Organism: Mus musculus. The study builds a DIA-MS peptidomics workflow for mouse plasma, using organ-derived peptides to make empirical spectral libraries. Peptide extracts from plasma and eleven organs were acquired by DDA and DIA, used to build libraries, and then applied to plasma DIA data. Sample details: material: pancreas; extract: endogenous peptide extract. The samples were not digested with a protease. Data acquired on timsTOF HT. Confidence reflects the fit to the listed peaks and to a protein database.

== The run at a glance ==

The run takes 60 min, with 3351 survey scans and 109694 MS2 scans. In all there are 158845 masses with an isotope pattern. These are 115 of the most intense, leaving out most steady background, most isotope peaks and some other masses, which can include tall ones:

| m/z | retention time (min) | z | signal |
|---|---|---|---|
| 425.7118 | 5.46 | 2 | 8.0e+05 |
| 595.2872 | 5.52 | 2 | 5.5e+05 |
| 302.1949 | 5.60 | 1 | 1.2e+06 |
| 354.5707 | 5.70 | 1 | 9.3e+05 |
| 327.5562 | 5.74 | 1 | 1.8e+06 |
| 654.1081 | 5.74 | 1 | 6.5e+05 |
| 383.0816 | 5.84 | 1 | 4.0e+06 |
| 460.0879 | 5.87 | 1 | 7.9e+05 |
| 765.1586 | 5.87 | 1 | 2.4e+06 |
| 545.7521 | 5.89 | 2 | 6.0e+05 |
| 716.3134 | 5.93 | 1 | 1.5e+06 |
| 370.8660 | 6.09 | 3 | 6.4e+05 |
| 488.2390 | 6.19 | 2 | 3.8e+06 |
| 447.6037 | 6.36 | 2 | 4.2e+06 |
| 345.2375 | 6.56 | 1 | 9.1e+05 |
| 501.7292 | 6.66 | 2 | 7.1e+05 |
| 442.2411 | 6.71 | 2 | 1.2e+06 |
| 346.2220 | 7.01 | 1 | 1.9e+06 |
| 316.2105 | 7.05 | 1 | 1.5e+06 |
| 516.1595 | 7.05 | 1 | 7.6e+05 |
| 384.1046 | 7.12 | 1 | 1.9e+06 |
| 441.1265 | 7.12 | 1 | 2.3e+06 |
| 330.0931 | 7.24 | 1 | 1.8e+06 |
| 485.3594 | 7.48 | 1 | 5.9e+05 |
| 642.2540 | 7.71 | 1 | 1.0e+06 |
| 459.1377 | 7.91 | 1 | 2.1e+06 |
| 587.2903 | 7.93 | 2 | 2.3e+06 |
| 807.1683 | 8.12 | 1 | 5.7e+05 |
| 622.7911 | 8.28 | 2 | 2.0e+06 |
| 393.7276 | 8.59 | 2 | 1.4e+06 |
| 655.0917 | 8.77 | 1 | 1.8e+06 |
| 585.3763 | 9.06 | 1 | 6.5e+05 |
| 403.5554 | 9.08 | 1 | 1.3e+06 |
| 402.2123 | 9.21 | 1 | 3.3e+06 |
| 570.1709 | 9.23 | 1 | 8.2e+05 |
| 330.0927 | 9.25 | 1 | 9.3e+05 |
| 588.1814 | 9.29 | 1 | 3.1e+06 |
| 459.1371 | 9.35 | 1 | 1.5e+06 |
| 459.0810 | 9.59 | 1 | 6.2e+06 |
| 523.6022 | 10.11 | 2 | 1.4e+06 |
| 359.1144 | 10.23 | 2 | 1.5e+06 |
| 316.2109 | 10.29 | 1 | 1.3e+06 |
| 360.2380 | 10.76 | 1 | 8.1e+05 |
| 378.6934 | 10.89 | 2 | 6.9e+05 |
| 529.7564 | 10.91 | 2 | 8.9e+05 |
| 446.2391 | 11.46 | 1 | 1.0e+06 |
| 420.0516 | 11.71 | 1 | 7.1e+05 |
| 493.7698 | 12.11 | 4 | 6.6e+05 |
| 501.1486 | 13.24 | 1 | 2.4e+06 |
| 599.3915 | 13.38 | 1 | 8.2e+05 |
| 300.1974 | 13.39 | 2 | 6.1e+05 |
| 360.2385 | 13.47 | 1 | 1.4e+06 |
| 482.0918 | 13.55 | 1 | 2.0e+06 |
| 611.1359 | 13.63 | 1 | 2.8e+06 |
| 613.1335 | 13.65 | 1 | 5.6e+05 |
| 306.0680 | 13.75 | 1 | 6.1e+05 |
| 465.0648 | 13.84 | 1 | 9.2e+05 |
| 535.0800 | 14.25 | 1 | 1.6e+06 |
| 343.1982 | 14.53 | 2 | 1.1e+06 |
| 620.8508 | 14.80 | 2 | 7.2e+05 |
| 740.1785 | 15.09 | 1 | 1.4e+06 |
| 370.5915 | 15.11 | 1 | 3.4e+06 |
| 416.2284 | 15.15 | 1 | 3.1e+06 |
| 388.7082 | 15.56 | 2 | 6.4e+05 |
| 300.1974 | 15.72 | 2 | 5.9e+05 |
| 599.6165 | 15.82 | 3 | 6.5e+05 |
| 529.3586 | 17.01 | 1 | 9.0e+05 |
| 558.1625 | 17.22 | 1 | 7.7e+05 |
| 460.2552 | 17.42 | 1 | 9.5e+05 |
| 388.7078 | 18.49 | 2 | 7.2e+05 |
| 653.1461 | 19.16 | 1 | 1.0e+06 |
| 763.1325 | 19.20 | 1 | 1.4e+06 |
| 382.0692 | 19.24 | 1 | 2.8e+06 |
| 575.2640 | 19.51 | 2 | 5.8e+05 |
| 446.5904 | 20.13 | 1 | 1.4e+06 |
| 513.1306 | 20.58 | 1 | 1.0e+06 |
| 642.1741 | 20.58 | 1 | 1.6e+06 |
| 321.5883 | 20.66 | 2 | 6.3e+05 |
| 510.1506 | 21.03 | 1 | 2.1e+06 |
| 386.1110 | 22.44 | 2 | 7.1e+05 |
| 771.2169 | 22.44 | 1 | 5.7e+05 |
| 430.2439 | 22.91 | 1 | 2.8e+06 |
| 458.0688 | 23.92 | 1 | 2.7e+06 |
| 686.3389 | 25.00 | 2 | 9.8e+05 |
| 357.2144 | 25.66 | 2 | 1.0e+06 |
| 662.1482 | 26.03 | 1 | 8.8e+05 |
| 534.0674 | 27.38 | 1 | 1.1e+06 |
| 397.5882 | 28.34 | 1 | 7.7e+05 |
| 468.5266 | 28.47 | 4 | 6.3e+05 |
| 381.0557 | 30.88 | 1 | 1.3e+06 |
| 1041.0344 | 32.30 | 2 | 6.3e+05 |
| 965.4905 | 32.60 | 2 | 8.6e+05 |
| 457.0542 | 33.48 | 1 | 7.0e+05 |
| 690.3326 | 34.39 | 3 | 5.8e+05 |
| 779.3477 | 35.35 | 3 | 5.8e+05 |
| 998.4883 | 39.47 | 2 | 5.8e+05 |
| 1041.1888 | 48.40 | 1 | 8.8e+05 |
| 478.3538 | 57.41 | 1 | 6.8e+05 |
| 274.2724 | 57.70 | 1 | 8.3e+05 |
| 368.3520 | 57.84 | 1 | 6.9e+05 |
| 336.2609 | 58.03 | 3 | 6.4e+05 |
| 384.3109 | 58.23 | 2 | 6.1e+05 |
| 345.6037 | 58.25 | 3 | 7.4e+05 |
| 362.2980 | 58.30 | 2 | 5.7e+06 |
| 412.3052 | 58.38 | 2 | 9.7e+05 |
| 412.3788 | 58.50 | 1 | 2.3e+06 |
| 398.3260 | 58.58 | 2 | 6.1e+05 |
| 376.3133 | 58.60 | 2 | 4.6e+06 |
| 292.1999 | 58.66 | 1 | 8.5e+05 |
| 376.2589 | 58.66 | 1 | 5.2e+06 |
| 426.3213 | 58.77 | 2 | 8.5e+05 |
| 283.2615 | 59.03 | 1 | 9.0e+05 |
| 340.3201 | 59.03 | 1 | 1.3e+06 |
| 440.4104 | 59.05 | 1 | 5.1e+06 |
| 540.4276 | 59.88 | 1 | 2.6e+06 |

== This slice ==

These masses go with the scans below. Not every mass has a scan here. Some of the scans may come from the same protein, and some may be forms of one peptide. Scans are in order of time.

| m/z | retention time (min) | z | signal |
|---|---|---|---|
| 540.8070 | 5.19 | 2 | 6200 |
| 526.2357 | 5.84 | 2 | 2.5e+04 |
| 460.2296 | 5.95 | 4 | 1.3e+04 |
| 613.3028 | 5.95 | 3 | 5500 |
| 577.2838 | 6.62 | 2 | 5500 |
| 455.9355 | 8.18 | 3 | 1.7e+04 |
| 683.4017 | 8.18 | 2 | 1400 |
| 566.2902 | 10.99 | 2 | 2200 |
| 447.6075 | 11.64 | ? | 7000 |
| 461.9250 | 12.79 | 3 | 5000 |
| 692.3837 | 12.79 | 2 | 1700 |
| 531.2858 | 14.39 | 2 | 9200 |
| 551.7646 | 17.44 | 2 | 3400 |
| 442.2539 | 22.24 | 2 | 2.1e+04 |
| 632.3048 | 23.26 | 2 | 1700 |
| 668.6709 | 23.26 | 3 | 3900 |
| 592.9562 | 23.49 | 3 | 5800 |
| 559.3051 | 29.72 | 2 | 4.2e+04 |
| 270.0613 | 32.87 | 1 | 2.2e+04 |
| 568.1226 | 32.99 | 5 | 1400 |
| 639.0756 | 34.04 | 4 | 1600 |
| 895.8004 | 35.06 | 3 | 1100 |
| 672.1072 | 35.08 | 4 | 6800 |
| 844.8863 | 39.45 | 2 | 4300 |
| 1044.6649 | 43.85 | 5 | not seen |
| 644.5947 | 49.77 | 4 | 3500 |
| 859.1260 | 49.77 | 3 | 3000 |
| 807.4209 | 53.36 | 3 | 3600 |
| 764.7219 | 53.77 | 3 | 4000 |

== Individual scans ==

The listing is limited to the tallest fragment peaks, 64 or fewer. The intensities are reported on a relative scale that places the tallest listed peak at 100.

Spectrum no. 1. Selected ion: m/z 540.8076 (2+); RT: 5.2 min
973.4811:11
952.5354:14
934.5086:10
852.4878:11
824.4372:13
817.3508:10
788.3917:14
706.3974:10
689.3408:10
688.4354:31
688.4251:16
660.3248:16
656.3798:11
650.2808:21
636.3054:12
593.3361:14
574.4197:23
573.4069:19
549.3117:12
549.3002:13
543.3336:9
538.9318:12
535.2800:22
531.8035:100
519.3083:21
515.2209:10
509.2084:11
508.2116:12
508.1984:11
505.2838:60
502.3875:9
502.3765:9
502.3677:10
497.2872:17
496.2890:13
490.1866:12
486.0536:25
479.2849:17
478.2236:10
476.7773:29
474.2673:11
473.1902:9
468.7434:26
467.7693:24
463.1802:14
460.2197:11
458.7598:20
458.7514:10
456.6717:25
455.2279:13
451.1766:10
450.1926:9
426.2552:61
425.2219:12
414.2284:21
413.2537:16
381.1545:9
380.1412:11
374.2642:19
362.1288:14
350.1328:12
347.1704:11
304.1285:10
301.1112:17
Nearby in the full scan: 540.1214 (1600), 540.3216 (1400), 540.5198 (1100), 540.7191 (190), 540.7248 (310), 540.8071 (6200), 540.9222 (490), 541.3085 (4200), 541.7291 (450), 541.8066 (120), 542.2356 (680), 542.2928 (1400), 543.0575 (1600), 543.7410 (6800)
Top hit: AGTYDAKVKK
Confidence in the match: almost certain, 99%
From: Tubulin polymerization-promoting protein family member 3 (Tppp3, Q9CRB6)
Peaks accounted for: 502.3677 -> y4, 573.4069 -> y5, 688.4354 -> y6, 426.2552 -> y7++, 952.5354 -> y8, 476.7773 -> y8++, 505.2838 -> y9++, 508.1984 -> b5, 934.5086 -> b9, 467.7693 -> y8-H2O++, 496.2890 -> y9-H2O++, 490.1866 -> b5-H2O, 788.3917 -> b8-H2O, 458.7514 -> b9-H2O++, 531.8035 -> parent-H2O++, 350.1328 -> internal-YDA, 380.1412 -> internal-TYD

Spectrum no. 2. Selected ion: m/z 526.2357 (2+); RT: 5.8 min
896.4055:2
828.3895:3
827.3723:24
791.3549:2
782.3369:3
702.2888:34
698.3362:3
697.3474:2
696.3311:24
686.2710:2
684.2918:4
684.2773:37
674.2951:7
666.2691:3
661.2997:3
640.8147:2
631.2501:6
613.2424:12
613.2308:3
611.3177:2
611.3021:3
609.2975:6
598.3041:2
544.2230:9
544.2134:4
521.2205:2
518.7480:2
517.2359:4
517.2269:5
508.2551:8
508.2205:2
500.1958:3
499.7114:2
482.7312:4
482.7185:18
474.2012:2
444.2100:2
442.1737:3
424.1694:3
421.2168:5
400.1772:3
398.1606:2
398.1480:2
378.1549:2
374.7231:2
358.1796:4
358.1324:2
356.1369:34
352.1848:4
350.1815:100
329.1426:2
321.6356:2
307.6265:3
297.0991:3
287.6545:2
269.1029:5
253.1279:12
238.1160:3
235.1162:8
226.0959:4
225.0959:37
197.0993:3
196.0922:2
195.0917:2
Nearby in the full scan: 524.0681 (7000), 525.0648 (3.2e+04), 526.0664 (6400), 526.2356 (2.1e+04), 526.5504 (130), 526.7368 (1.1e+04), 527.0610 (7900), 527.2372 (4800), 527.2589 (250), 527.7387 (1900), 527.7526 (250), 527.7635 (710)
Top hit: SHMSTSAPPH
Confidence in the match: almost certain, 99%
From: Cholecystokinin receptor type A (Cckar, O08786)
Peaks accounted for: 253.1279 -> y2, 350.1815 -> y3, 421.2168 -> y4, 508.2551 -> y5, 609.2975 -> y6, 696.3311 -> y7, 827.3723 -> y8, 482.7185 -> y9++, 225.0959 -> b2, 356.1369 -> b3, 544.2230 -> b5, 631.2501 -> b6, 702.2888 -> b7, 400.1772 -> b8++, 896.4055 -> b9, 613.2424 -> b6-H2O, 684.2773 -> b7-H2O, 674.2951 -> a7, 517.2269 -> parent-H2O++

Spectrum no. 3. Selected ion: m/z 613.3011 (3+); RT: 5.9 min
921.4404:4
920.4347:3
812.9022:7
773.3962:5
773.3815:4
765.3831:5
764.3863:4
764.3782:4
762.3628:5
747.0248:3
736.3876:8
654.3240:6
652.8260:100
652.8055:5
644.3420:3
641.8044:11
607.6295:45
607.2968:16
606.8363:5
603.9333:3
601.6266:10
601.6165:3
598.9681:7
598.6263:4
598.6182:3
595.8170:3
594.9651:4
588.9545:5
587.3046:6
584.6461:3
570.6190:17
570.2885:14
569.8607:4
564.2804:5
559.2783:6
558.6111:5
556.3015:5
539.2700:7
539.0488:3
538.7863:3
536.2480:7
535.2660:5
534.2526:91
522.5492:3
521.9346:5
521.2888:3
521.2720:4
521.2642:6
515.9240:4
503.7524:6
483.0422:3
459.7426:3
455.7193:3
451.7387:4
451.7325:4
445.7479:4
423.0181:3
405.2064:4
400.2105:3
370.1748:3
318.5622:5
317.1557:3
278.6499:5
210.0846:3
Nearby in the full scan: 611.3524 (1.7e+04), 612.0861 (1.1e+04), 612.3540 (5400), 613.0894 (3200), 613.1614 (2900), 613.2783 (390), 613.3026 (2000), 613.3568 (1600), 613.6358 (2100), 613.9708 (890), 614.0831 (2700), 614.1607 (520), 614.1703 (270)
Top hit: GRGREPGAHSALDTREE
Confidence in the match: highly likely, 90%
From: Secretogranin-1 (Chgb, P16014)
Peaks accounted for: 534.2526 -> y4, 762.3628 -> y6, 920.4347 -> y8, 641.8044 -> y12++, 556.3015 -> b5, 278.6499 -> b5++, 459.7426 -> b9++, 652.8260 -> b13++, 539.2700 -> b5-NH3, 764.3782 -> b8-NH3, 607.2968 -> parent-H2O+++, 607.6295 -> parent-NH3+++

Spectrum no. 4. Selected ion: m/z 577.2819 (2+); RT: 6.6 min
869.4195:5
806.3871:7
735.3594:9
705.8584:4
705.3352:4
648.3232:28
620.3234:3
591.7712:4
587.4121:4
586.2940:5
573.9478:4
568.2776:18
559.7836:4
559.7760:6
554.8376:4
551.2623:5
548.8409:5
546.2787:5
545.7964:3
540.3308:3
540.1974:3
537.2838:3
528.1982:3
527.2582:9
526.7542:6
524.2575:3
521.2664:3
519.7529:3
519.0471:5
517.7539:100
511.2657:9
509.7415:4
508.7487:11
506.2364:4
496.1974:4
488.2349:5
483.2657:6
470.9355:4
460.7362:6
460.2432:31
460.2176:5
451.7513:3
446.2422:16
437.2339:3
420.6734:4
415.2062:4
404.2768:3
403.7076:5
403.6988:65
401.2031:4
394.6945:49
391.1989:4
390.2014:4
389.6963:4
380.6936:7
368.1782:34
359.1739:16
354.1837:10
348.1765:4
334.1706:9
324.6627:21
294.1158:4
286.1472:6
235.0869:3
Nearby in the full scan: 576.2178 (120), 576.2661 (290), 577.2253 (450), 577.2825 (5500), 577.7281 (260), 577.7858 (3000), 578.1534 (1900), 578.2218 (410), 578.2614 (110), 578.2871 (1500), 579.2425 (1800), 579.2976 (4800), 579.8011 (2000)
Top hit: REPGAHSALDT
Confidence in the match: almost certain, 99%
From: Secretogranin-1 (Chgb, P16014)
Peaks accounted for: 348.1765 -> y3, 506.2364 -> y5, 286.1472 -> b2, 511.2657 -> b5, 648.3232 -> b6, 324.6627 -> b6++, 735.3594 -> b7, 368.1782 -> b7++, 806.3871 -> b8, 403.6988 -> b8++, 460.2432 -> b9++, 517.7539 -> b10++, 401.2031 -> y4-H2O, 488.2349 -> y5-H2O, 359.1739 -> b7-H2O++, 394.6945 -> b8-H2O++, 508.7487 -> b10-H2O++, 483.2657 -> a5, 620.3234 -> a6, 568.2776 -> parent-H2O++

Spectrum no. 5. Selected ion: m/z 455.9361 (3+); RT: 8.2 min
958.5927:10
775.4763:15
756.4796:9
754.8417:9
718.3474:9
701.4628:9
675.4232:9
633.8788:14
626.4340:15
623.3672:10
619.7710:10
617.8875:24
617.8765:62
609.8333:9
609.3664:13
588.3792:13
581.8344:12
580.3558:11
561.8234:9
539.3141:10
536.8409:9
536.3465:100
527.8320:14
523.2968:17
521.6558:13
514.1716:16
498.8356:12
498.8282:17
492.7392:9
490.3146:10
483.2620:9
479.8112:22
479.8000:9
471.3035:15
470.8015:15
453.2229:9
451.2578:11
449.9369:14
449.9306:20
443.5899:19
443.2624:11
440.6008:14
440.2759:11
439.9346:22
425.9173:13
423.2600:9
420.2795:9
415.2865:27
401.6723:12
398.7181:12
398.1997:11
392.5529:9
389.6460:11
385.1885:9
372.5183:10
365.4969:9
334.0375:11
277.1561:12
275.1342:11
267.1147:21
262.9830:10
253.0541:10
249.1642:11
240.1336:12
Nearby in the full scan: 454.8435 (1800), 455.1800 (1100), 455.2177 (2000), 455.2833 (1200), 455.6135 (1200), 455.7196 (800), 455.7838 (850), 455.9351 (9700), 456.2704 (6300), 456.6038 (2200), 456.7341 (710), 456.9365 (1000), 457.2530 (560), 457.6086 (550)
Top hit: MYLEKLKQKKG
Confidence in the match: almost certain, 99%
From: Enoyl-CoA delta isomerase 1, mitochondrial (Eci1, P42125)
Peaks accounted for: 588.3792 -> y5, 701.4628 -> y6, 415.2865 -> y7++, 958.5927 -> y8, 536.3465 -> y9++, 617.8765 -> y10++, 581.8344 -> b9++, 443.2624 -> y4-NH3, 470.8015 -> y8-H2O++, 527.8320 -> y9-NH3++, 609.3664 -> y10-NH3++, 267.1147 -> a2, 449.9306 -> parent-H2O+++, 471.3035 -> y8-H2O++ isotope

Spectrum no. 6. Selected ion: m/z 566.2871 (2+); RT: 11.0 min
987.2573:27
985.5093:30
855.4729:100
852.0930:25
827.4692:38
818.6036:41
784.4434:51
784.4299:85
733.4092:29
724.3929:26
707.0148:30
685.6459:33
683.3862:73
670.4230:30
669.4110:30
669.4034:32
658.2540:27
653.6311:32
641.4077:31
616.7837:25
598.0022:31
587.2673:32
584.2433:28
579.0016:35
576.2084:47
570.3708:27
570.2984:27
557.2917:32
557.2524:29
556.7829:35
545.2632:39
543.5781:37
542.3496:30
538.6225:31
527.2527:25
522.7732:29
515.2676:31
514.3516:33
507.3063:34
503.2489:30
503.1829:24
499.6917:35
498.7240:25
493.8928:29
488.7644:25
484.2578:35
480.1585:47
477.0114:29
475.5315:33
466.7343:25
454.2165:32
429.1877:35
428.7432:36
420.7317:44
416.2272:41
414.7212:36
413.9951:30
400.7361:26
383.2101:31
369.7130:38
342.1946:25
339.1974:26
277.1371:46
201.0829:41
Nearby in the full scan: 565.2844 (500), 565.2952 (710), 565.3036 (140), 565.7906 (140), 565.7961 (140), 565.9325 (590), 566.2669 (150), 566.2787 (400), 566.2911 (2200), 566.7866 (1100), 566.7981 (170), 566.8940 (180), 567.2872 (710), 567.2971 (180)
Top hit: ADQRVLTAEE
Confidence in the match: highly likely, 90%
From: Secretogranin-1 (Chgb, P16014)
Peaks accounted for: 570.2984 -> b5, 683.3862 -> b6, 342.1946 -> b6++, 784.4299 -> b7, 855.4729 -> b8, 277.1371 -> b5-NH3++, 827.4692 -> a8

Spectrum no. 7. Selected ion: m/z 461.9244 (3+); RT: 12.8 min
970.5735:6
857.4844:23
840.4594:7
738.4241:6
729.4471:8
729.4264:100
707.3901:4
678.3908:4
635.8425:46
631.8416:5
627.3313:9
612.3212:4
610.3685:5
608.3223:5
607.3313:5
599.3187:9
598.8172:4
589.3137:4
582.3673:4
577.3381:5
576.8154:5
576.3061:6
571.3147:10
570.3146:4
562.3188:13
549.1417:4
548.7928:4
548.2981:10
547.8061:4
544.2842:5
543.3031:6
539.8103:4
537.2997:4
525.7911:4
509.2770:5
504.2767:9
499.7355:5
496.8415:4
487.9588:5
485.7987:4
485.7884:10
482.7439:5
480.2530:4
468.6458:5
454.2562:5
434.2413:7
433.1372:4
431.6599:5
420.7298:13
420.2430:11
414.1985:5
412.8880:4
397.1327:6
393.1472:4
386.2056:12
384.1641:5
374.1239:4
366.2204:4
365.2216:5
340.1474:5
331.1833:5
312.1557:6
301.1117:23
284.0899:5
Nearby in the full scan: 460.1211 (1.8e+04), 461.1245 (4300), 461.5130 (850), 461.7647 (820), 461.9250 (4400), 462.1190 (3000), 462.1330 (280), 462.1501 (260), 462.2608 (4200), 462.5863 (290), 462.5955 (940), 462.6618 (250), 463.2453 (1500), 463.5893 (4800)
Top hit: IGQDIQPKRDLT
Confidence in the match: almost certain, 99%
From: Large ribosomal subunit protein eL8 (Rpl7a, P12970)
Peaks accounted for: 504.2767 -> y4, 729.4264 -> y6, 857.4844 -> y7, 970.5735 -> y8, 485.7884 -> y8++, 543.3031 -> y9++, 607.3313 -> y10++, 635.8425 -> y11++, 414.1985 -> b4, 840.4594 -> y7-NH3, 420.2430 -> y7-H2O++, 420.7298 -> y7-NH3++, 598.8172 -> y10-NH3++, 627.3313 -> y11-NH3++, 509.2770 -> b5-H2O, 386.2056 -> a4, 610.3685 -> internal-PKRDL

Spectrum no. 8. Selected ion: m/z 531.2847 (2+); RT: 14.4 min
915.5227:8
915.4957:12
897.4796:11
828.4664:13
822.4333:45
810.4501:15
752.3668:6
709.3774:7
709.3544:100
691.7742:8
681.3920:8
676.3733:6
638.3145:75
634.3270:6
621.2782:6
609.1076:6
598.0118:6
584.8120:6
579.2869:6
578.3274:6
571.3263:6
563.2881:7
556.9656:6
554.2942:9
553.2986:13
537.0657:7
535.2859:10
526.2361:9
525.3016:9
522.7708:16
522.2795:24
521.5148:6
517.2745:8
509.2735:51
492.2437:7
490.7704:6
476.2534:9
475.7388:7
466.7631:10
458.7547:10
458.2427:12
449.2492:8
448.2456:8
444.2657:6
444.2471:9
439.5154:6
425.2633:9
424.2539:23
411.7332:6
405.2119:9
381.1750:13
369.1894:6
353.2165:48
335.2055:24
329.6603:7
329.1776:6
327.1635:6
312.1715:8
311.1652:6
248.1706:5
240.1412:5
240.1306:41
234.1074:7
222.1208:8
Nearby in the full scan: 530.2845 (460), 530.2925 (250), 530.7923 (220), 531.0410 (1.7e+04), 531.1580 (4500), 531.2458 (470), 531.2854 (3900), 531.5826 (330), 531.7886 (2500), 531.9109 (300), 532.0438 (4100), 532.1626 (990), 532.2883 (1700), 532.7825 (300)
Top hit: [Gln->pyro-Glu]-QKIAEKFSQ
Confidence in the match: almost certain, 99%
From: Secretogranin-1 (Chgb, P16014)
Peaks accounted for: 234.1074 -> y2, 381.1750 -> y3, 509.2735 -> y4, 638.3145 -> y5, 709.3544 -> y6, 822.4333 -> y7, 240.1306 -> b2, 353.2165 -> b3, 424.2539 -> b4, 553.2986 -> b5, 681.3920 -> b6, 828.4664 -> b7, 915.4957 -> b8, 458.2427 -> b8++, 492.2437 -> y4-NH3, 621.2782 -> y5-NH3, 466.7631 -> y8-H2O++, 222.1208 -> b2-H2O, 335.2055 -> b3-H2O, 535.2859 -> b5-H2O, 810.4501 -> b7-H2O, 897.4796 -> b8-H2O, 449.2492 -> b8-H2O++, 525.3016 -> a5, 522.2795 -> parent-H2O++, 522.7708 -> parent-NH3++, 405.2119 -> internal-EKF

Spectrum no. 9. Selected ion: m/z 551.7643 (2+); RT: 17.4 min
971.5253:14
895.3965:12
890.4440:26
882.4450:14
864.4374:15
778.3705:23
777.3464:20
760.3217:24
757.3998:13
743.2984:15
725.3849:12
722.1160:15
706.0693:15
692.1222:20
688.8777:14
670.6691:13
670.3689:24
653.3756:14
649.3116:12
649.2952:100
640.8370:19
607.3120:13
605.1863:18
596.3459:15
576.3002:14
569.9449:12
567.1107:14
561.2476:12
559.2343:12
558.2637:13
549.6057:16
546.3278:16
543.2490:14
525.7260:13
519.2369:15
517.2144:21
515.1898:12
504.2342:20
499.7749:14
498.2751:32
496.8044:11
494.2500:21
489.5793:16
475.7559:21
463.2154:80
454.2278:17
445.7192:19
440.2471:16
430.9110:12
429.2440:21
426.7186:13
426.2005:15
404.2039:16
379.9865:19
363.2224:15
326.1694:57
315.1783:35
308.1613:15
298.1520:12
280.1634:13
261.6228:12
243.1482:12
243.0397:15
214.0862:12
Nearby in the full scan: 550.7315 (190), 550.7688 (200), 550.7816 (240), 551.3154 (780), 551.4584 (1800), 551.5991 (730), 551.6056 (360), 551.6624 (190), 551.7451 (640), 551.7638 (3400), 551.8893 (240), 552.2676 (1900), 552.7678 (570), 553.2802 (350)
Top hit: DPLQWKNSD
Confidence in the match: almost certain, 99%
From: Secretogranin-1 (Chgb, P16014)
Peaks accounted for: 463.2154 -> y4, 649.2952 -> y5, 777.3464 -> y6, 890.4440 -> y7, 445.7192 -> y7++, 494.2500 -> y8++, 326.1694 -> b3, 454.2278 -> b4, 882.4450 -> b7, 760.3217 -> y6-NH3, 308.1613 -> b3-H2O, 864.4374 -> b7-H2O, 543.2490 -> parent-NH3++, 653.3756 -> internal-PLQWK

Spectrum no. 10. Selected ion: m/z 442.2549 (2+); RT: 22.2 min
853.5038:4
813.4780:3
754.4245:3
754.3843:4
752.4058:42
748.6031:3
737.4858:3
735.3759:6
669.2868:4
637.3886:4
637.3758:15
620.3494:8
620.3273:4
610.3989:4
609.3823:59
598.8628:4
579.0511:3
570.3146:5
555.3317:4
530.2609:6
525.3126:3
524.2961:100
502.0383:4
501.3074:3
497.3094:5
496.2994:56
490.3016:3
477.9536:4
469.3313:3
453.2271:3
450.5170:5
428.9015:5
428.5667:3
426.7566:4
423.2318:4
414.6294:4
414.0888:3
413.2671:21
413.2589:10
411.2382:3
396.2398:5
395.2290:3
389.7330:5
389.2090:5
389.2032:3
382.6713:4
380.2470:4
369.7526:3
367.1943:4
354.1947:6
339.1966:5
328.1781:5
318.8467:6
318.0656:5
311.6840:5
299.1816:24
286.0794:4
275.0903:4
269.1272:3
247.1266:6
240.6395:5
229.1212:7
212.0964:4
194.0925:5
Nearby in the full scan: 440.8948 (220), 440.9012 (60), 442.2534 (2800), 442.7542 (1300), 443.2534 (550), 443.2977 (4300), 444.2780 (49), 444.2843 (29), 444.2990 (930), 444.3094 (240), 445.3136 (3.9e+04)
Top hit: ARAPQLDL
Confidence in the match: almost certain, 99%
From: Secretogranin-1 (Chgb, P16014)
Peaks accounted for: 247.1266 -> y2, 299.1816 -> b3, 396.2398 -> b4, 524.2961 -> b5, 637.3758 -> b6, 752.4058 -> b7, 229.1212 -> y2-H2O, 620.3494 -> b6-NH3, 735.3759 -> b7-NH3, 496.2994 -> a5, 609.3823 -> a6

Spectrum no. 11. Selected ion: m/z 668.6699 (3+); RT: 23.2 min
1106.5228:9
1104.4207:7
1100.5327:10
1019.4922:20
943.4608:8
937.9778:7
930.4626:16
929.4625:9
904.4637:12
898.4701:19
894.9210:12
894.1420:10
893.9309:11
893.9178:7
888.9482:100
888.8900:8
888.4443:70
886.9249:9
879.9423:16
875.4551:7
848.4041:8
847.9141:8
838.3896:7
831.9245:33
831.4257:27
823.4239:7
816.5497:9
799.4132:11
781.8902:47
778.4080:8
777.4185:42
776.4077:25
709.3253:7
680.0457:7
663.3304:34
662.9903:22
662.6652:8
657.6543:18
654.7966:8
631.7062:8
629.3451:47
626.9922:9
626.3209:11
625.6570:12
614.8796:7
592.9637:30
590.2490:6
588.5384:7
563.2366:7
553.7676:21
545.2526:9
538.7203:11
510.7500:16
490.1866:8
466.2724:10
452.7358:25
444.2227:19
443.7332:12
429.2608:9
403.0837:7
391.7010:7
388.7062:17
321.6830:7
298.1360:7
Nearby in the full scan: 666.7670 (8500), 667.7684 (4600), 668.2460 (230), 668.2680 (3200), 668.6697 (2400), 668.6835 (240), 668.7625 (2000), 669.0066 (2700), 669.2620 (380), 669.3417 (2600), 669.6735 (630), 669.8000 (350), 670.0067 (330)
Top hit: [Acetyl]-SVNVNRSVSDQFYRYK
Confidence in the match: almost certain, 99%
From: Eukaryotic translation initiation factor 5 (Eif5, P59325)
Peaks accounted for: 466.2724 -> y3, 629.3451 -> y4, 776.4077 -> y5, 388.7062 -> y5++, 904.4637 -> y6, 452.7358 -> y6++, 1019.4922 -> y7, 1106.5228 -> y8, 553.7676 -> y8++, 781.8902 -> y12++, 831.4257 -> y13++, 888.4443 -> y14++, 937.9778 -> y15++, 625.6570 -> y15+++, 799.4132 -> b7, 898.4701 -> b8, 1100.5327 -> b10, 847.9141 -> b14++, 929.4625 -> b15++, 444.2227 -> y6-NH3++, 545.2526 -> y8-NH3++, 879.9423 -> y14-NH3++, 662.6652 -> parent-H2O+++, 662.9903 -> parent-NH3+++, 663.3304 -> parent-NH3+++ isotope, 831.9245 -> y13++ isotope, 888.9482 -> y14++ isotope

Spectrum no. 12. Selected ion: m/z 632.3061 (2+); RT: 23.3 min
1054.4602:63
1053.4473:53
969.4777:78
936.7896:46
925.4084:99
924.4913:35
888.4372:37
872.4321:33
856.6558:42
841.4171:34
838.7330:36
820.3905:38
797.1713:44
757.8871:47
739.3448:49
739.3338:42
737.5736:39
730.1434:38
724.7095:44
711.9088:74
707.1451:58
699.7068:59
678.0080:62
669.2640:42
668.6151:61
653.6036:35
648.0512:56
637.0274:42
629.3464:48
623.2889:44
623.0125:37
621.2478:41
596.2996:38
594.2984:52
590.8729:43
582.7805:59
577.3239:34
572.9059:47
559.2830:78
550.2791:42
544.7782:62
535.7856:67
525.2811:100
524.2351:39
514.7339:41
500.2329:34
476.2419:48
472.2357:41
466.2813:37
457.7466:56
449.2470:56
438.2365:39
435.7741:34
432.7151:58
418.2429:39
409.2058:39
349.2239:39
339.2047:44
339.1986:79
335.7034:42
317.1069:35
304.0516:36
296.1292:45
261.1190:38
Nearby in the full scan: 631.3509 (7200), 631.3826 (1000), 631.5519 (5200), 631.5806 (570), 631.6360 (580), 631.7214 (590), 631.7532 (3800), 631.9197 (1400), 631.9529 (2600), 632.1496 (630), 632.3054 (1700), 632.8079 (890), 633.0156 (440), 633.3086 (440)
Top hit: PLQWKNSDFE
Confidence in the match: highly likely, 90%
From: Secretogranin-1 (Chgb, P16014)
Peaks accounted for: 739.3338 -> y6, 925.4084 -> y7, 1053.4473 -> y8, 339.2047 -> b3, 525.2811 -> b4, 969.4777 -> b8, 476.2419 -> b8-H2O++, 623.2889 -> parent-H2O++

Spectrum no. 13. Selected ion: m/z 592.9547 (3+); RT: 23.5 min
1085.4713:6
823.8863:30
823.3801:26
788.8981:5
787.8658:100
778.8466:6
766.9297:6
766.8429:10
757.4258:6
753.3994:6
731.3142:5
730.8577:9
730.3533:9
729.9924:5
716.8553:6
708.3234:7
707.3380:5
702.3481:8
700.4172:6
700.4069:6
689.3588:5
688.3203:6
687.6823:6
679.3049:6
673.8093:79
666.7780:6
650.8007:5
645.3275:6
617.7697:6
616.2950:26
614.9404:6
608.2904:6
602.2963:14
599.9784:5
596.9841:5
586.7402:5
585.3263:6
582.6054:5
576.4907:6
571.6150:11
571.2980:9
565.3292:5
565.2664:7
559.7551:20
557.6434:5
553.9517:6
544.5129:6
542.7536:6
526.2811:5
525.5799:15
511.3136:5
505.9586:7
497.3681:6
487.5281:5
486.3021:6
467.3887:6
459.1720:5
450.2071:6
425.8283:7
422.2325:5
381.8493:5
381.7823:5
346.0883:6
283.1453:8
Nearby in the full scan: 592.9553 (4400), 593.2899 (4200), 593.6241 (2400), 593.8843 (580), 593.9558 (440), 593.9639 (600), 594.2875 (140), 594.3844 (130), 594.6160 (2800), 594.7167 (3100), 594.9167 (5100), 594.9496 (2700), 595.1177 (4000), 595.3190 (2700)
Top hit: TVKSDNKDDDIDIDAI
Confidence in the match: highly likely, 90%
From: Eukaryotic translation initiation factor 5 (Eif5, P59325)
Peaks accounted for: 645.3275 -> b6, 559.7551 -> b10++, 616.2950 -> b11++, 673.8093 -> b12++, 730.3533 -> b13++, 787.8658 -> b14++, 823.3801 -> b15++, 346.0883 -> internal-DDD, 459.1720 -> internal-DDDI, 730.8577 -> b13++ isotope, 823.8863 -> b15++ isotope

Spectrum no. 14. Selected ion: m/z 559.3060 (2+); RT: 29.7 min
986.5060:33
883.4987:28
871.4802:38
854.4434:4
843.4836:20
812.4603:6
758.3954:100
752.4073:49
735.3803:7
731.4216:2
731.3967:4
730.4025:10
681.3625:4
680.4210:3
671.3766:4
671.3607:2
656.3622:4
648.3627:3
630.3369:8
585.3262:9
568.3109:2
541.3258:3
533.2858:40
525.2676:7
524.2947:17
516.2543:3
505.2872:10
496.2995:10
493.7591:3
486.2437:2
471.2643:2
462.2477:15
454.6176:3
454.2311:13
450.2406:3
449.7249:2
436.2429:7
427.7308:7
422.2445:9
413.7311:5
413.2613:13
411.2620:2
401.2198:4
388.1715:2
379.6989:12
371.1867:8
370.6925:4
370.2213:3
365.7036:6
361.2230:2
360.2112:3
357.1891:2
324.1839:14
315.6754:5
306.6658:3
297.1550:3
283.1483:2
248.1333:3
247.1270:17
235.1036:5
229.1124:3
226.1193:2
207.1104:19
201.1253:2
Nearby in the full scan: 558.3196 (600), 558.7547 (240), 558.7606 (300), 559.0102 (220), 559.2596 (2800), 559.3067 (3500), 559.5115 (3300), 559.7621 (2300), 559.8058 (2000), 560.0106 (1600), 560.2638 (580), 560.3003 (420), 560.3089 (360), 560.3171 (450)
Against scan 10, this peptide measures about 234.10 Da heavier. Recurring here: scan 10's y2. Moved by the same mass: scan 10's b3 to 533.2858 (b5 here), b4 to 630.3369 (b6 here), b5 to 758.3954 (b7 here), b6 to 871.4802 (b8 here), b7 to 986.5060 (b9 here).
Top hit: SFARAPQLDL
Confidence in the match: almost certain, 99%
From: Secretogranin-1 (Chgb, P16014)
Peaks accounted for: 247.1270 -> y2, 360.2112 -> y3, 585.3262 -> y5, 656.3622 -> y6, 812.4603 -> y7, 883.4987 -> y8, 235.1036 -> b2, 462.2477 -> b4, 533.2858 -> b5, 630.3369 -> b6, 315.6754 -> b6++, 758.3954 -> b7, 379.6989 -> b7++, 871.4802 -> b8, 436.2429 -> b8++, 986.5060 -> b9, 493.7591 -> b9++, 516.2543 -> b5-NH3, 306.6658 -> b6-H2O++, 370.6925 -> b7-H2O++, 371.1867 -> b7-NH3++, 854.4434 -> b8-NH3, 427.7308 -> b8-NH3++, 207.1104 -> a2, 505.2872 -> a5, 730.4025 -> a7, 843.4836 -> a8, 226.1193 -> internal-PQ, 297.1550 -> internal-APQ, 454.2311 -> internal-PQLD

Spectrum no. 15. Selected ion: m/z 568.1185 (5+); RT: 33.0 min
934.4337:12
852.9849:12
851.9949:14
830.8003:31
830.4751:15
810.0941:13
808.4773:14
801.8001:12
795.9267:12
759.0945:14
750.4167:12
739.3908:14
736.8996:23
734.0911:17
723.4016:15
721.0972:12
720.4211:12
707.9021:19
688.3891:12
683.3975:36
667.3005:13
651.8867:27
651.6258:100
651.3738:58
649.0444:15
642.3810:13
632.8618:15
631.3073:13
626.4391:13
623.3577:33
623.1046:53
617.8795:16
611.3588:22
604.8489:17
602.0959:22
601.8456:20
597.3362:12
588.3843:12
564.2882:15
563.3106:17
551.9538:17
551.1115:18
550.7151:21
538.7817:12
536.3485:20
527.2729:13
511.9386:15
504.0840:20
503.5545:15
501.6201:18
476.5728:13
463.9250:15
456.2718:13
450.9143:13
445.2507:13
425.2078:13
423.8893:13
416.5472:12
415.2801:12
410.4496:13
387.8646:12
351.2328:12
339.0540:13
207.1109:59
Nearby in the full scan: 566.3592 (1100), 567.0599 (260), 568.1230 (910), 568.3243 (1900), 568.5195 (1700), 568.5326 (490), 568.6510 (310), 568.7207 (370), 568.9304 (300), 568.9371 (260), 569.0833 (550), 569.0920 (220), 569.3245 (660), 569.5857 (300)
Relative to scan 5, this peptide measures about 1470.77 Da heavier. Shared peaks include that scan's y5, y7++, y9++ and y10++.
Top hit: SFISKDSIQKSLHMYLEKLKQKKG
Confidence in the match: almost certain, 99%
From: Enoyl-CoA delta isomerase 1, mitochondrial (Eci1, P42125)
Peaks accounted for: 588.3843 -> y5, 351.2328 -> y6++, 415.2801 -> y7++, 536.3485 -> y9++, 617.8795 -> y10++, 683.3975 -> y11++, 501.6201 -> y12+++, 808.4773 -> y13++, 851.9949 -> y14++, 720.4211 -> y18+++, 830.4751 -> y21+++, 550.7151 -> y23^5, 563.3106 -> b5, 750.4167 -> b19+++, 207.1109 -> a2

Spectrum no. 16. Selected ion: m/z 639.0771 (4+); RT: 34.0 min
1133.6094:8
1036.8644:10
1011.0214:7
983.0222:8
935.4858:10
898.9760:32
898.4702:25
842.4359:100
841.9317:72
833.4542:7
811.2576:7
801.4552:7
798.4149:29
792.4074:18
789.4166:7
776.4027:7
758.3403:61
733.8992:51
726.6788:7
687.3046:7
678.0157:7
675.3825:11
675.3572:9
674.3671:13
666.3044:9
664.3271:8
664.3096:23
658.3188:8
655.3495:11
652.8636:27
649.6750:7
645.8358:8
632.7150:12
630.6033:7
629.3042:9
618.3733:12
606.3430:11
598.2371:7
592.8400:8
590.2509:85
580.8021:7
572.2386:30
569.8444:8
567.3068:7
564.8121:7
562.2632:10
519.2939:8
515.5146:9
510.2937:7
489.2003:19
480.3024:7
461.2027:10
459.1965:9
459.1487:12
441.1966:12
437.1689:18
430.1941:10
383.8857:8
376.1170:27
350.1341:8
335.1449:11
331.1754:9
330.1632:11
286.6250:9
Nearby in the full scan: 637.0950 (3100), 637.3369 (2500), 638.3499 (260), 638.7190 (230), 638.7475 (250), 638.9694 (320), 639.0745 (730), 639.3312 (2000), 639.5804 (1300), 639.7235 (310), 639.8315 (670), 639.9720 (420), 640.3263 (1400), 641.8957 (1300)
Top hit: MEDLTPALSEYGINVKKPHYFT
Confidence in the match: almost certain, 99%
From: Transcription initiation factor TFIID subunit 10 (Taf10, Q8K0H5)
Peaks accounted for: 430.1941 -> y3, 664.3096 -> y5, 792.4074 -> y6, 510.2937 -> y8++, 1133.6094 -> y9, 567.3068 -> y9++, 733.8992 -> y12++, 798.4149 -> y13++, 841.9317 -> y14++, 898.4702 -> y15++, 655.3495 -> y17+++, 376.1170 -> b3, 489.2003 -> b4, 590.2509 -> b5, 687.3046 -> b6, 758.3403 -> b7, 789.4166 -> y13-H2O++, 572.2386 -> b5-H2O, 350.1341 -> internal-EYG, 437.1689 -> internal-SEYG, 842.4359 -> y14++ isotope, 898.9760 -> y15++ isotope

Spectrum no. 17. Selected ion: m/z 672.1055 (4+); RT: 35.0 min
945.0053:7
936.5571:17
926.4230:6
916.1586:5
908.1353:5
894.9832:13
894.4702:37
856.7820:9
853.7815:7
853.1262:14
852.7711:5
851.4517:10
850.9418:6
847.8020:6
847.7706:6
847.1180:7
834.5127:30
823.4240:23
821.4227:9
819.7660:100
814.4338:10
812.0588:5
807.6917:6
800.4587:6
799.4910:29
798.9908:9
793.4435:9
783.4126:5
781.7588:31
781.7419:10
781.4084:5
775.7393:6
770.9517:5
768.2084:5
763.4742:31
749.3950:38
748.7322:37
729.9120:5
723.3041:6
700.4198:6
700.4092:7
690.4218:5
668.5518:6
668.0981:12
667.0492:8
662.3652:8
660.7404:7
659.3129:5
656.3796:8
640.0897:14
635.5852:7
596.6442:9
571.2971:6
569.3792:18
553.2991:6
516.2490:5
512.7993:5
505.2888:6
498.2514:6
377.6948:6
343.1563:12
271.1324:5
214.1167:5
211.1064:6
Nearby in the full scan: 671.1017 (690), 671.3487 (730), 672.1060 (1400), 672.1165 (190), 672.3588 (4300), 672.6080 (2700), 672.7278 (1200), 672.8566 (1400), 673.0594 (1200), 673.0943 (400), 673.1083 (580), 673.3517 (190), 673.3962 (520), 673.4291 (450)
Top hit: [Acetyl]-SVNVNRSVSDQFYRYKMPRLIA
Confidence in the match: highly likely, 90%
From: Eukaryotic translation initiation factor 5 (Eif5, P59325)
Peaks accounted for: 569.3792 -> y5, 700.4198 -> y6, 793.4435 -> y12++, 850.9418 -> y13++, 894.4702 -> y14++, 596.6442 -> y14+++, 748.7322 -> y18+++, 781.7588 -> y19+++, 819.7660 -> y20+++, 343.1563 -> b3, 211.1064 -> b2-H2O, 781.4084 -> b7-H2O

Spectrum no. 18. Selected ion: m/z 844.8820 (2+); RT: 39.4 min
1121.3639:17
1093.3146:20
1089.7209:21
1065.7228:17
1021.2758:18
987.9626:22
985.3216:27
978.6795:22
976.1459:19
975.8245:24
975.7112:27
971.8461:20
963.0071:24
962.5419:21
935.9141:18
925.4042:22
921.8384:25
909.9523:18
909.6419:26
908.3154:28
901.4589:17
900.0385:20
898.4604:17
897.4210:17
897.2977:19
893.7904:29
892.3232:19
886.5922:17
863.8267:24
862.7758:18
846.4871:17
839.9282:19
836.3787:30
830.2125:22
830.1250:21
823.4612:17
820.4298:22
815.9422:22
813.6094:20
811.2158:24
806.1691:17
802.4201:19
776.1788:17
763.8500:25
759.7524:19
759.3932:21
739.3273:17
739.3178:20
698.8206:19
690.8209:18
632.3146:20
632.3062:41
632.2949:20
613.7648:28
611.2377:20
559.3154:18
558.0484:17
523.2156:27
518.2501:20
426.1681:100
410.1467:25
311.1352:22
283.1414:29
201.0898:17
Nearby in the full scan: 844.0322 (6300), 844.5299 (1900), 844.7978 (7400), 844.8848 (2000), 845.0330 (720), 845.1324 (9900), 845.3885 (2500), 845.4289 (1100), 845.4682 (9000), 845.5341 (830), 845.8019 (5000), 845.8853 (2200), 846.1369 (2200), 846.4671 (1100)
Top hit: YFDPLQWKNSDFE
Confidence in the match: almost certain, 99%
From: Secretogranin-1 (Chgb, P16014)
Peaks accounted for: 611.2377 -> y5, 739.3273 -> y6, 925.4042 -> y7, 632.3062 -> y10++, 311.1352 -> b2, 426.1681 -> b3, 523.2156 -> b4, 283.1414 -> a2, 836.3787 -> parent-NH3++

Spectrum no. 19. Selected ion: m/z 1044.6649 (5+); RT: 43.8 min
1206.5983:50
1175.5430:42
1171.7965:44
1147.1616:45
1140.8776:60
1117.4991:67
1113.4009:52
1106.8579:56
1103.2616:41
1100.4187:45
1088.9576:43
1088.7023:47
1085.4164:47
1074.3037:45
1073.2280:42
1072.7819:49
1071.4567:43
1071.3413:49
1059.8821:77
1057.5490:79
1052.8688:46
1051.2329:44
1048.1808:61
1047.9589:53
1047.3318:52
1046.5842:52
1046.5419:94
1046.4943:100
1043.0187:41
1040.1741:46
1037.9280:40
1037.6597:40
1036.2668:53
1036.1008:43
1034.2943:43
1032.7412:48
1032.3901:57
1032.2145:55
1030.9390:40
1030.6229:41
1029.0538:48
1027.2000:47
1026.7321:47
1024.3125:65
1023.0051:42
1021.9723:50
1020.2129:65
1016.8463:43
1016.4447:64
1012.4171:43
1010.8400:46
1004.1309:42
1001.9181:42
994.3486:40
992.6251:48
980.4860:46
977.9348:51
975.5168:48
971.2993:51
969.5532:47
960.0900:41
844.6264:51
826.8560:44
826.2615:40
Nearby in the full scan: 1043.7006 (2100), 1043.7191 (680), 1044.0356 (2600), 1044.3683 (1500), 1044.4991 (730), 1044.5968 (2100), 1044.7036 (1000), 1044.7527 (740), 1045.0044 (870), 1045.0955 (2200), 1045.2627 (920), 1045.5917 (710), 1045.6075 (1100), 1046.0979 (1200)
Top hit: unidentified

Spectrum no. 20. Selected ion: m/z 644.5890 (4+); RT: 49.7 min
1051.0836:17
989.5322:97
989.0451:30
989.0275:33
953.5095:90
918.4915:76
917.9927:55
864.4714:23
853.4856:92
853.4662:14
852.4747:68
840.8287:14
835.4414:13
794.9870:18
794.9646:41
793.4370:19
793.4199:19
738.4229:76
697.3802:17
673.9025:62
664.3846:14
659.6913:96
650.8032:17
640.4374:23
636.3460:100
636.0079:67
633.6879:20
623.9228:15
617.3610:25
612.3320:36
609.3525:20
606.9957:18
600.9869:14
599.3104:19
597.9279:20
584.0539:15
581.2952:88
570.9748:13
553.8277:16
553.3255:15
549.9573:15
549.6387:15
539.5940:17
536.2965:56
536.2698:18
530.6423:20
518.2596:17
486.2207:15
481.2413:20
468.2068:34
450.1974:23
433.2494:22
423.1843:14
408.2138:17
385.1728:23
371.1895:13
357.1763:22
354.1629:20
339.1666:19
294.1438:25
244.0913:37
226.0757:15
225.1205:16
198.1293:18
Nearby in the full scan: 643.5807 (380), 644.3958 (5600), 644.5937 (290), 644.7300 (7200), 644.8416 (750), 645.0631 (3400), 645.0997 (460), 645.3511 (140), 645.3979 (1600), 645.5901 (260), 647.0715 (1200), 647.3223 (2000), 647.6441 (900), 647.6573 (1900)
Top hit: ELENLAAMDLELQKIAEKFSQR-[Amidated]
Confidence in the match: highly likely, 90%
From: Secretogranin-1 (Chgb, P16014)
Peaks accounted for: 536.2965 -> y4, 664.3846 -> y5, 793.4370 -> y6, 864.4714 -> y7, 553.3255 -> y9++, 617.3610 -> y10++, 673.9025 -> y11++, 738.4229 -> y12++, 794.9646 -> y13++, 852.4747 -> y14++, 917.9927 -> y15++, 612.3320 -> y15+++, 953.5095 -> y16++, 636.0079 -> y16+++, 989.0275 -> y17++, 659.6913 -> y17+++, 697.3802 -> y18+++, 486.2207 -> b4, 599.3104 -> b5, 225.1205 -> b2-H2O, 354.1629 -> b3-H2O, 468.2068 -> b4-H2O, 581.2952 -> b5-H2O, 244.0913 -> internal-EN, 339.1666 -> internal-LEN-H2O, 357.1763 -> internal-LEN, 371.1895 -> internal-ELQ, 553.8277 -> y9++ isotope, 636.3460 -> y16+++ isotope, 918.4915 -> y15++ isotope

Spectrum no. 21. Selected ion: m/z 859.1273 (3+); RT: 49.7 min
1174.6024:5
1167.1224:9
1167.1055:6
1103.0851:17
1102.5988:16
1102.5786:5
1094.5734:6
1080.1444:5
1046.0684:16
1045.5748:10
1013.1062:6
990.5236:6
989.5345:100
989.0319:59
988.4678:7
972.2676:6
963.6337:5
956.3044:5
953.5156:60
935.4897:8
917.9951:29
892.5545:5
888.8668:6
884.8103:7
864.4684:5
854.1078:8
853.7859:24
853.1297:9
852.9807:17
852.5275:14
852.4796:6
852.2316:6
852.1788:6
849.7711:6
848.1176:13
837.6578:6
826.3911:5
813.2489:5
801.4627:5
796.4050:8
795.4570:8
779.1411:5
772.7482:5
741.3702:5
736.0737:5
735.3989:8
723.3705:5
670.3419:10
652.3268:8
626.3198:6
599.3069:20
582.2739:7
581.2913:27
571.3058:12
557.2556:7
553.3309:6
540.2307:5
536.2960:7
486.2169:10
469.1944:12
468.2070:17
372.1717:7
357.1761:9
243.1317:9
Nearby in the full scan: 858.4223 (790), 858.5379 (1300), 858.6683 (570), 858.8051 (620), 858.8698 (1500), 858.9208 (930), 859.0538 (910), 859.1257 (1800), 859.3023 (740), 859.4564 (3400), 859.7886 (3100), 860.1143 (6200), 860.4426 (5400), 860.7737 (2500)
The same neutral mass as scan 20, at another charge and at about the same time. Shared peaks include that scan's b5, y4, y7, y9++, y14++, y15++, y16++ and y17++.
Top hit: ELENLAAMDLELQKIAEKFSQR-[Amidated]
Confidence in the match: highly likely, 90%
From: Secretogranin-1 (Chgb, P16014)
Peaks accounted for: 536.2960 -> y4, 864.4684 -> y7, 553.3309 -> y9++, 852.4796 -> y14++, 917.9951 -> y15++, 953.5156 -> y16++, 989.0319 -> y17++, 1045.5748 -> y18++, 1102.5988 -> y19++, 735.3989 -> y19+++, 1167.1224 -> y20++, 243.1317 -> b2, 372.1717 -> b3, 486.2169 -> b4, 599.3069 -> b5, 670.3419 -> b6, 741.3702 -> b7, 468.2070 -> b4-H2O, 469.1944 -> b4-NH3, 581.2913 -> b5-H2O, 582.2739 -> b5-NH3, 652.3268 -> b6-H2O, 723.3705 -> b7-H2O, 571.3058 -> a5, 853.1297 -> parent-H2O+++, 357.1761 -> internal-LEN, 989.5345 -> y17++ isotope, 1046.0684 -> y18++ isotope

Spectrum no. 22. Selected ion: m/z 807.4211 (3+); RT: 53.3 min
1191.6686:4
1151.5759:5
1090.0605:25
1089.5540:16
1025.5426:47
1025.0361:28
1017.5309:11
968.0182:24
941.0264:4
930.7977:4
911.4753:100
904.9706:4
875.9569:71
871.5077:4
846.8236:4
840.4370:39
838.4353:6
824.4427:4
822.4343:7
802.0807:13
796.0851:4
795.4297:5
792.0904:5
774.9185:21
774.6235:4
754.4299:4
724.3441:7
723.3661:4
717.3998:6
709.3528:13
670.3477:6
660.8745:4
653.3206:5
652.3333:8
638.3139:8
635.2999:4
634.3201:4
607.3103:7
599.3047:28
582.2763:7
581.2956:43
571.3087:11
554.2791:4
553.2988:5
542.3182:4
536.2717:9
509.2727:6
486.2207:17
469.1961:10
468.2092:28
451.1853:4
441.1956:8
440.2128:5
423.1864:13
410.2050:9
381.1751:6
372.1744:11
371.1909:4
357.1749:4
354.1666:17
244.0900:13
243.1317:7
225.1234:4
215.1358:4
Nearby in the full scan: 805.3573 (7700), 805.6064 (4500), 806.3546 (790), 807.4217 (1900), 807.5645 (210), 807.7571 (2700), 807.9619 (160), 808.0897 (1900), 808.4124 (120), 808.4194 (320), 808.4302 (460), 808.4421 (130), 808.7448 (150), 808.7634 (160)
Relative to scan 20, the neutral mass is about 155.09 Da lighter. Recurring here: that scan's b4 and b5. Shifted by that mass, divided by the ion's charge: scan 20's y14++ to 774.9185 (y13++ here), y15++ to 840.4370 (y14++ here), y16++ to 875.9569 (y15++ here), y17++ to 911.4753 (y16++ here).
Top hit: ELENLAAMDLELQKIAEKFSQ
Confidence in the match: almost certain, 99%
From: Secretogranin-1 (Chgb, P16014)
Peaks accounted for: 381.1751 -> y3, 509.2727 -> y4, 638.3139 -> y5, 709.3528 -> y6, 822.4343 -> y7, 1191.6686 -> y10, 717.3998 -> y12++, 774.9185 -> y13++, 840.4370 -> y14++, 875.9569 -> y15++, 911.4753 -> y16++, 968.0182 -> y17++, 1025.0361 -> y18++, 1089.5540 -> y19++, 243.1317 -> b2, 372.1744 -> b3, 486.2207 -> b4, 599.3047 -> b5, 670.3477 -> b6, 225.1234 -> b2-H2O, 354.1666 -> b3-H2O, 468.2092 -> b4-H2O, 469.1961 -> b4-NH3, 581.2956 -> b5-H2O, 582.2763 -> b5-NH3, 652.3333 -> b6-H2O, 653.3206 -> b6-NH3, 723.3661 -> b7-H2O, 724.3441 -> b7-NH3, 215.1358 -> a2, 571.3087 -> a5, 357.1749 -> internal-LEN, 371.1909 -> internal-ELQ, 1025.5426 -> y18++ isotope, 1090.0605 -> y19++ isotope

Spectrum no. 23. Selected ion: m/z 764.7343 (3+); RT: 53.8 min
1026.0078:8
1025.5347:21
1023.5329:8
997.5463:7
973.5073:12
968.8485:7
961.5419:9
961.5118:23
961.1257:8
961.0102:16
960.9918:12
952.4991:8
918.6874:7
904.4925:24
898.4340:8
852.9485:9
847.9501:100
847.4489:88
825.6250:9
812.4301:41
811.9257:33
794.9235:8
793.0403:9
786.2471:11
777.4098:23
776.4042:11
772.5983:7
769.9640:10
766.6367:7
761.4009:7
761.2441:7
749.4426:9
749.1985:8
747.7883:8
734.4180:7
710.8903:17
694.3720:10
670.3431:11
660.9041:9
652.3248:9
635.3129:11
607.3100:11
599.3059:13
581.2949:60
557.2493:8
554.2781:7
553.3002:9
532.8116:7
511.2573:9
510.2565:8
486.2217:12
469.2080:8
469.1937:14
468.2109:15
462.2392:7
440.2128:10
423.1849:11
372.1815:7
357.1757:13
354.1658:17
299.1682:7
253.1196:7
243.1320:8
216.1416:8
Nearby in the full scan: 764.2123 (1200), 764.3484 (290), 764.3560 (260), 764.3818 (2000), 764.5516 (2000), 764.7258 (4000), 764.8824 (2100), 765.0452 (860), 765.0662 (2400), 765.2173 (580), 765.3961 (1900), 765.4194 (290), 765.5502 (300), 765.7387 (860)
Against scan 22, the neutral mass is about 128.06 Da lighter. Shared peaks include that scan's b2, b3, b4, b5 and b6. Moved by the same mass, divided by the ion's charge: scan 22's y3 to 253.1196 (y2 here), y5 to 510.2565 (y4 here), y6 to 581.2949 (y5 here), y7 to 694.3720 (y6 here), y13++ to 710.8903 (y12++ here).
Top hit: ELENLAAMDLELQKIAEKFS
Confidence in the match: almost certain, 99%
From: Secretogranin-1 (Chgb, P16014)
Peaks accounted for: 253.1196 -> y2, 510.2565 -> y4, 581.2949 -> y5, 694.3720 -> y6, 710.8903 -> y12++, 776.4042 -> y13++, 811.9257 -> y14++, 847.4489 -> y15++, 961.0102 -> y17++, 1025.5347 -> y18++, 243.1320 -> b2, 372.1815 -> b3, 486.2217 -> b4, 599.3059 -> b5, 670.3431 -> b6, 952.4991 -> y17-NH3++, 354.1658 -> b3-H2O, 468.2109 -> b4-H2O, 469.1937 -> b4-NH3, 357.1757 -> internal-LEN, 812.4301 -> y14++ isotope, 847.9501 -> y15++ isotope, 961.5118 -> y17++ isotope

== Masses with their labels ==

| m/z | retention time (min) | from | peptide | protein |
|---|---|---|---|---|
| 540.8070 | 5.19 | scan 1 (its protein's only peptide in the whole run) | AGTYDAKVKK | Tppp3 (rests on one peptide) |
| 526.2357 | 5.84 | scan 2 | SHMSTSAPPH | Cckar |
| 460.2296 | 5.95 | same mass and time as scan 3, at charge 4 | GRGREPGAHSALDTREE | Chgb |
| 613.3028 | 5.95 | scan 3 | GRGREPGAHSALDTREE | Chgb |
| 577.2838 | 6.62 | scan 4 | REPGAHSALDT | Chgb |
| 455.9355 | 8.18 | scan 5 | MYLEKLKQKKG | Eci1 |
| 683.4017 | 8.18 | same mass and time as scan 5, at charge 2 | MYLEKLKQKKG | Eci1 |
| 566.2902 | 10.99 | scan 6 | ADQRVLTAEE | Chgb |
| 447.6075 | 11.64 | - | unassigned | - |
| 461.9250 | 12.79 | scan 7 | IGQDIQPKRDLT | Rpl7a |
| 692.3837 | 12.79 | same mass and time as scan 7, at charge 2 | IGQDIQPKRDLT | Rpl7a |
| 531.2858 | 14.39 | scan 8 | [Gln->pyro-Glu]-QKIAEKFSQ | Chgb |
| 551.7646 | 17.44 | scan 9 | DPLQWKNSD | Chgb |
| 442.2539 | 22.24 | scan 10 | ARAPQLDL | Chgb |
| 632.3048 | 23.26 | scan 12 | PLQWKNSDFE | Chgb |
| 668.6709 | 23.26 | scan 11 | [Acetyl]-SVNVNRSVSDQFYRYK | Eif5 |
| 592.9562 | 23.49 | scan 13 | TVKSDNKDDDIDIDAI | Eif5 |
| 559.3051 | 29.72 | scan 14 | SFARAPQLDL | Chgb |
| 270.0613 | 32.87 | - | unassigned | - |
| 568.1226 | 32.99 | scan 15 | SFISKDSIQKSLHMYLEKLKQKKG | Eci1 |
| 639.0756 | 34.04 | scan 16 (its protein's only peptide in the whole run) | MEDLTPALSEYGINVKKPHYFT | Taf10 (rests on one peptide) |
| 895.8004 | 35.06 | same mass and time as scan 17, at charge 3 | [Acetyl]-SVNVNRSVSDQFYRYKMPRLIA | Eif5 |
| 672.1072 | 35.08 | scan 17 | [Acetyl]-SVNVNRSVSDQFYRYKMPRLIA | Eif5 |
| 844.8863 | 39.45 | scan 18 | YFDPLQWKNSDFE | Chgb |
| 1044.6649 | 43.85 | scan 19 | unassigned | - |
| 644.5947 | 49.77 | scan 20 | ELENLAAMDLELQKIAEKFSQR-[Amidated] | Chgb |
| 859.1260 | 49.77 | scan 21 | ELENLAAMDLELQKIAEKFSQR-[Amidated] | Chgb |
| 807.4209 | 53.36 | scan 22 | ELENLAAMDLELQKIAEKFSQ | Chgb |
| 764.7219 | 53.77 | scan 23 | ELENLAAMDLELQKIAEKFS | Chgb |

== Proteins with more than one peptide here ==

- Scans 3, 4, 6, 8, 9, 10, 12, 14, 18, 20, 21, 22 and 23: 12 peptides of Secretogranin-1 (Chgb, P16014). These scans cover residues 419-435, 523-535, 588-597, 643-652 and 655-676 of its 677 residues.
- Scans 5 and 15: 2 peptides of Enoyl-CoA delta isomerase 1, mitochondrial (Eci1, P42125). These scans cover residues 266-289 of its 289 residues.
- Scans 11, 13 and 17: 3 peptides of Eukaryotic translation initiation factor 5 (Eif5, P59325). These scans cover residues 2-23 and 414-429 of its 429 residues.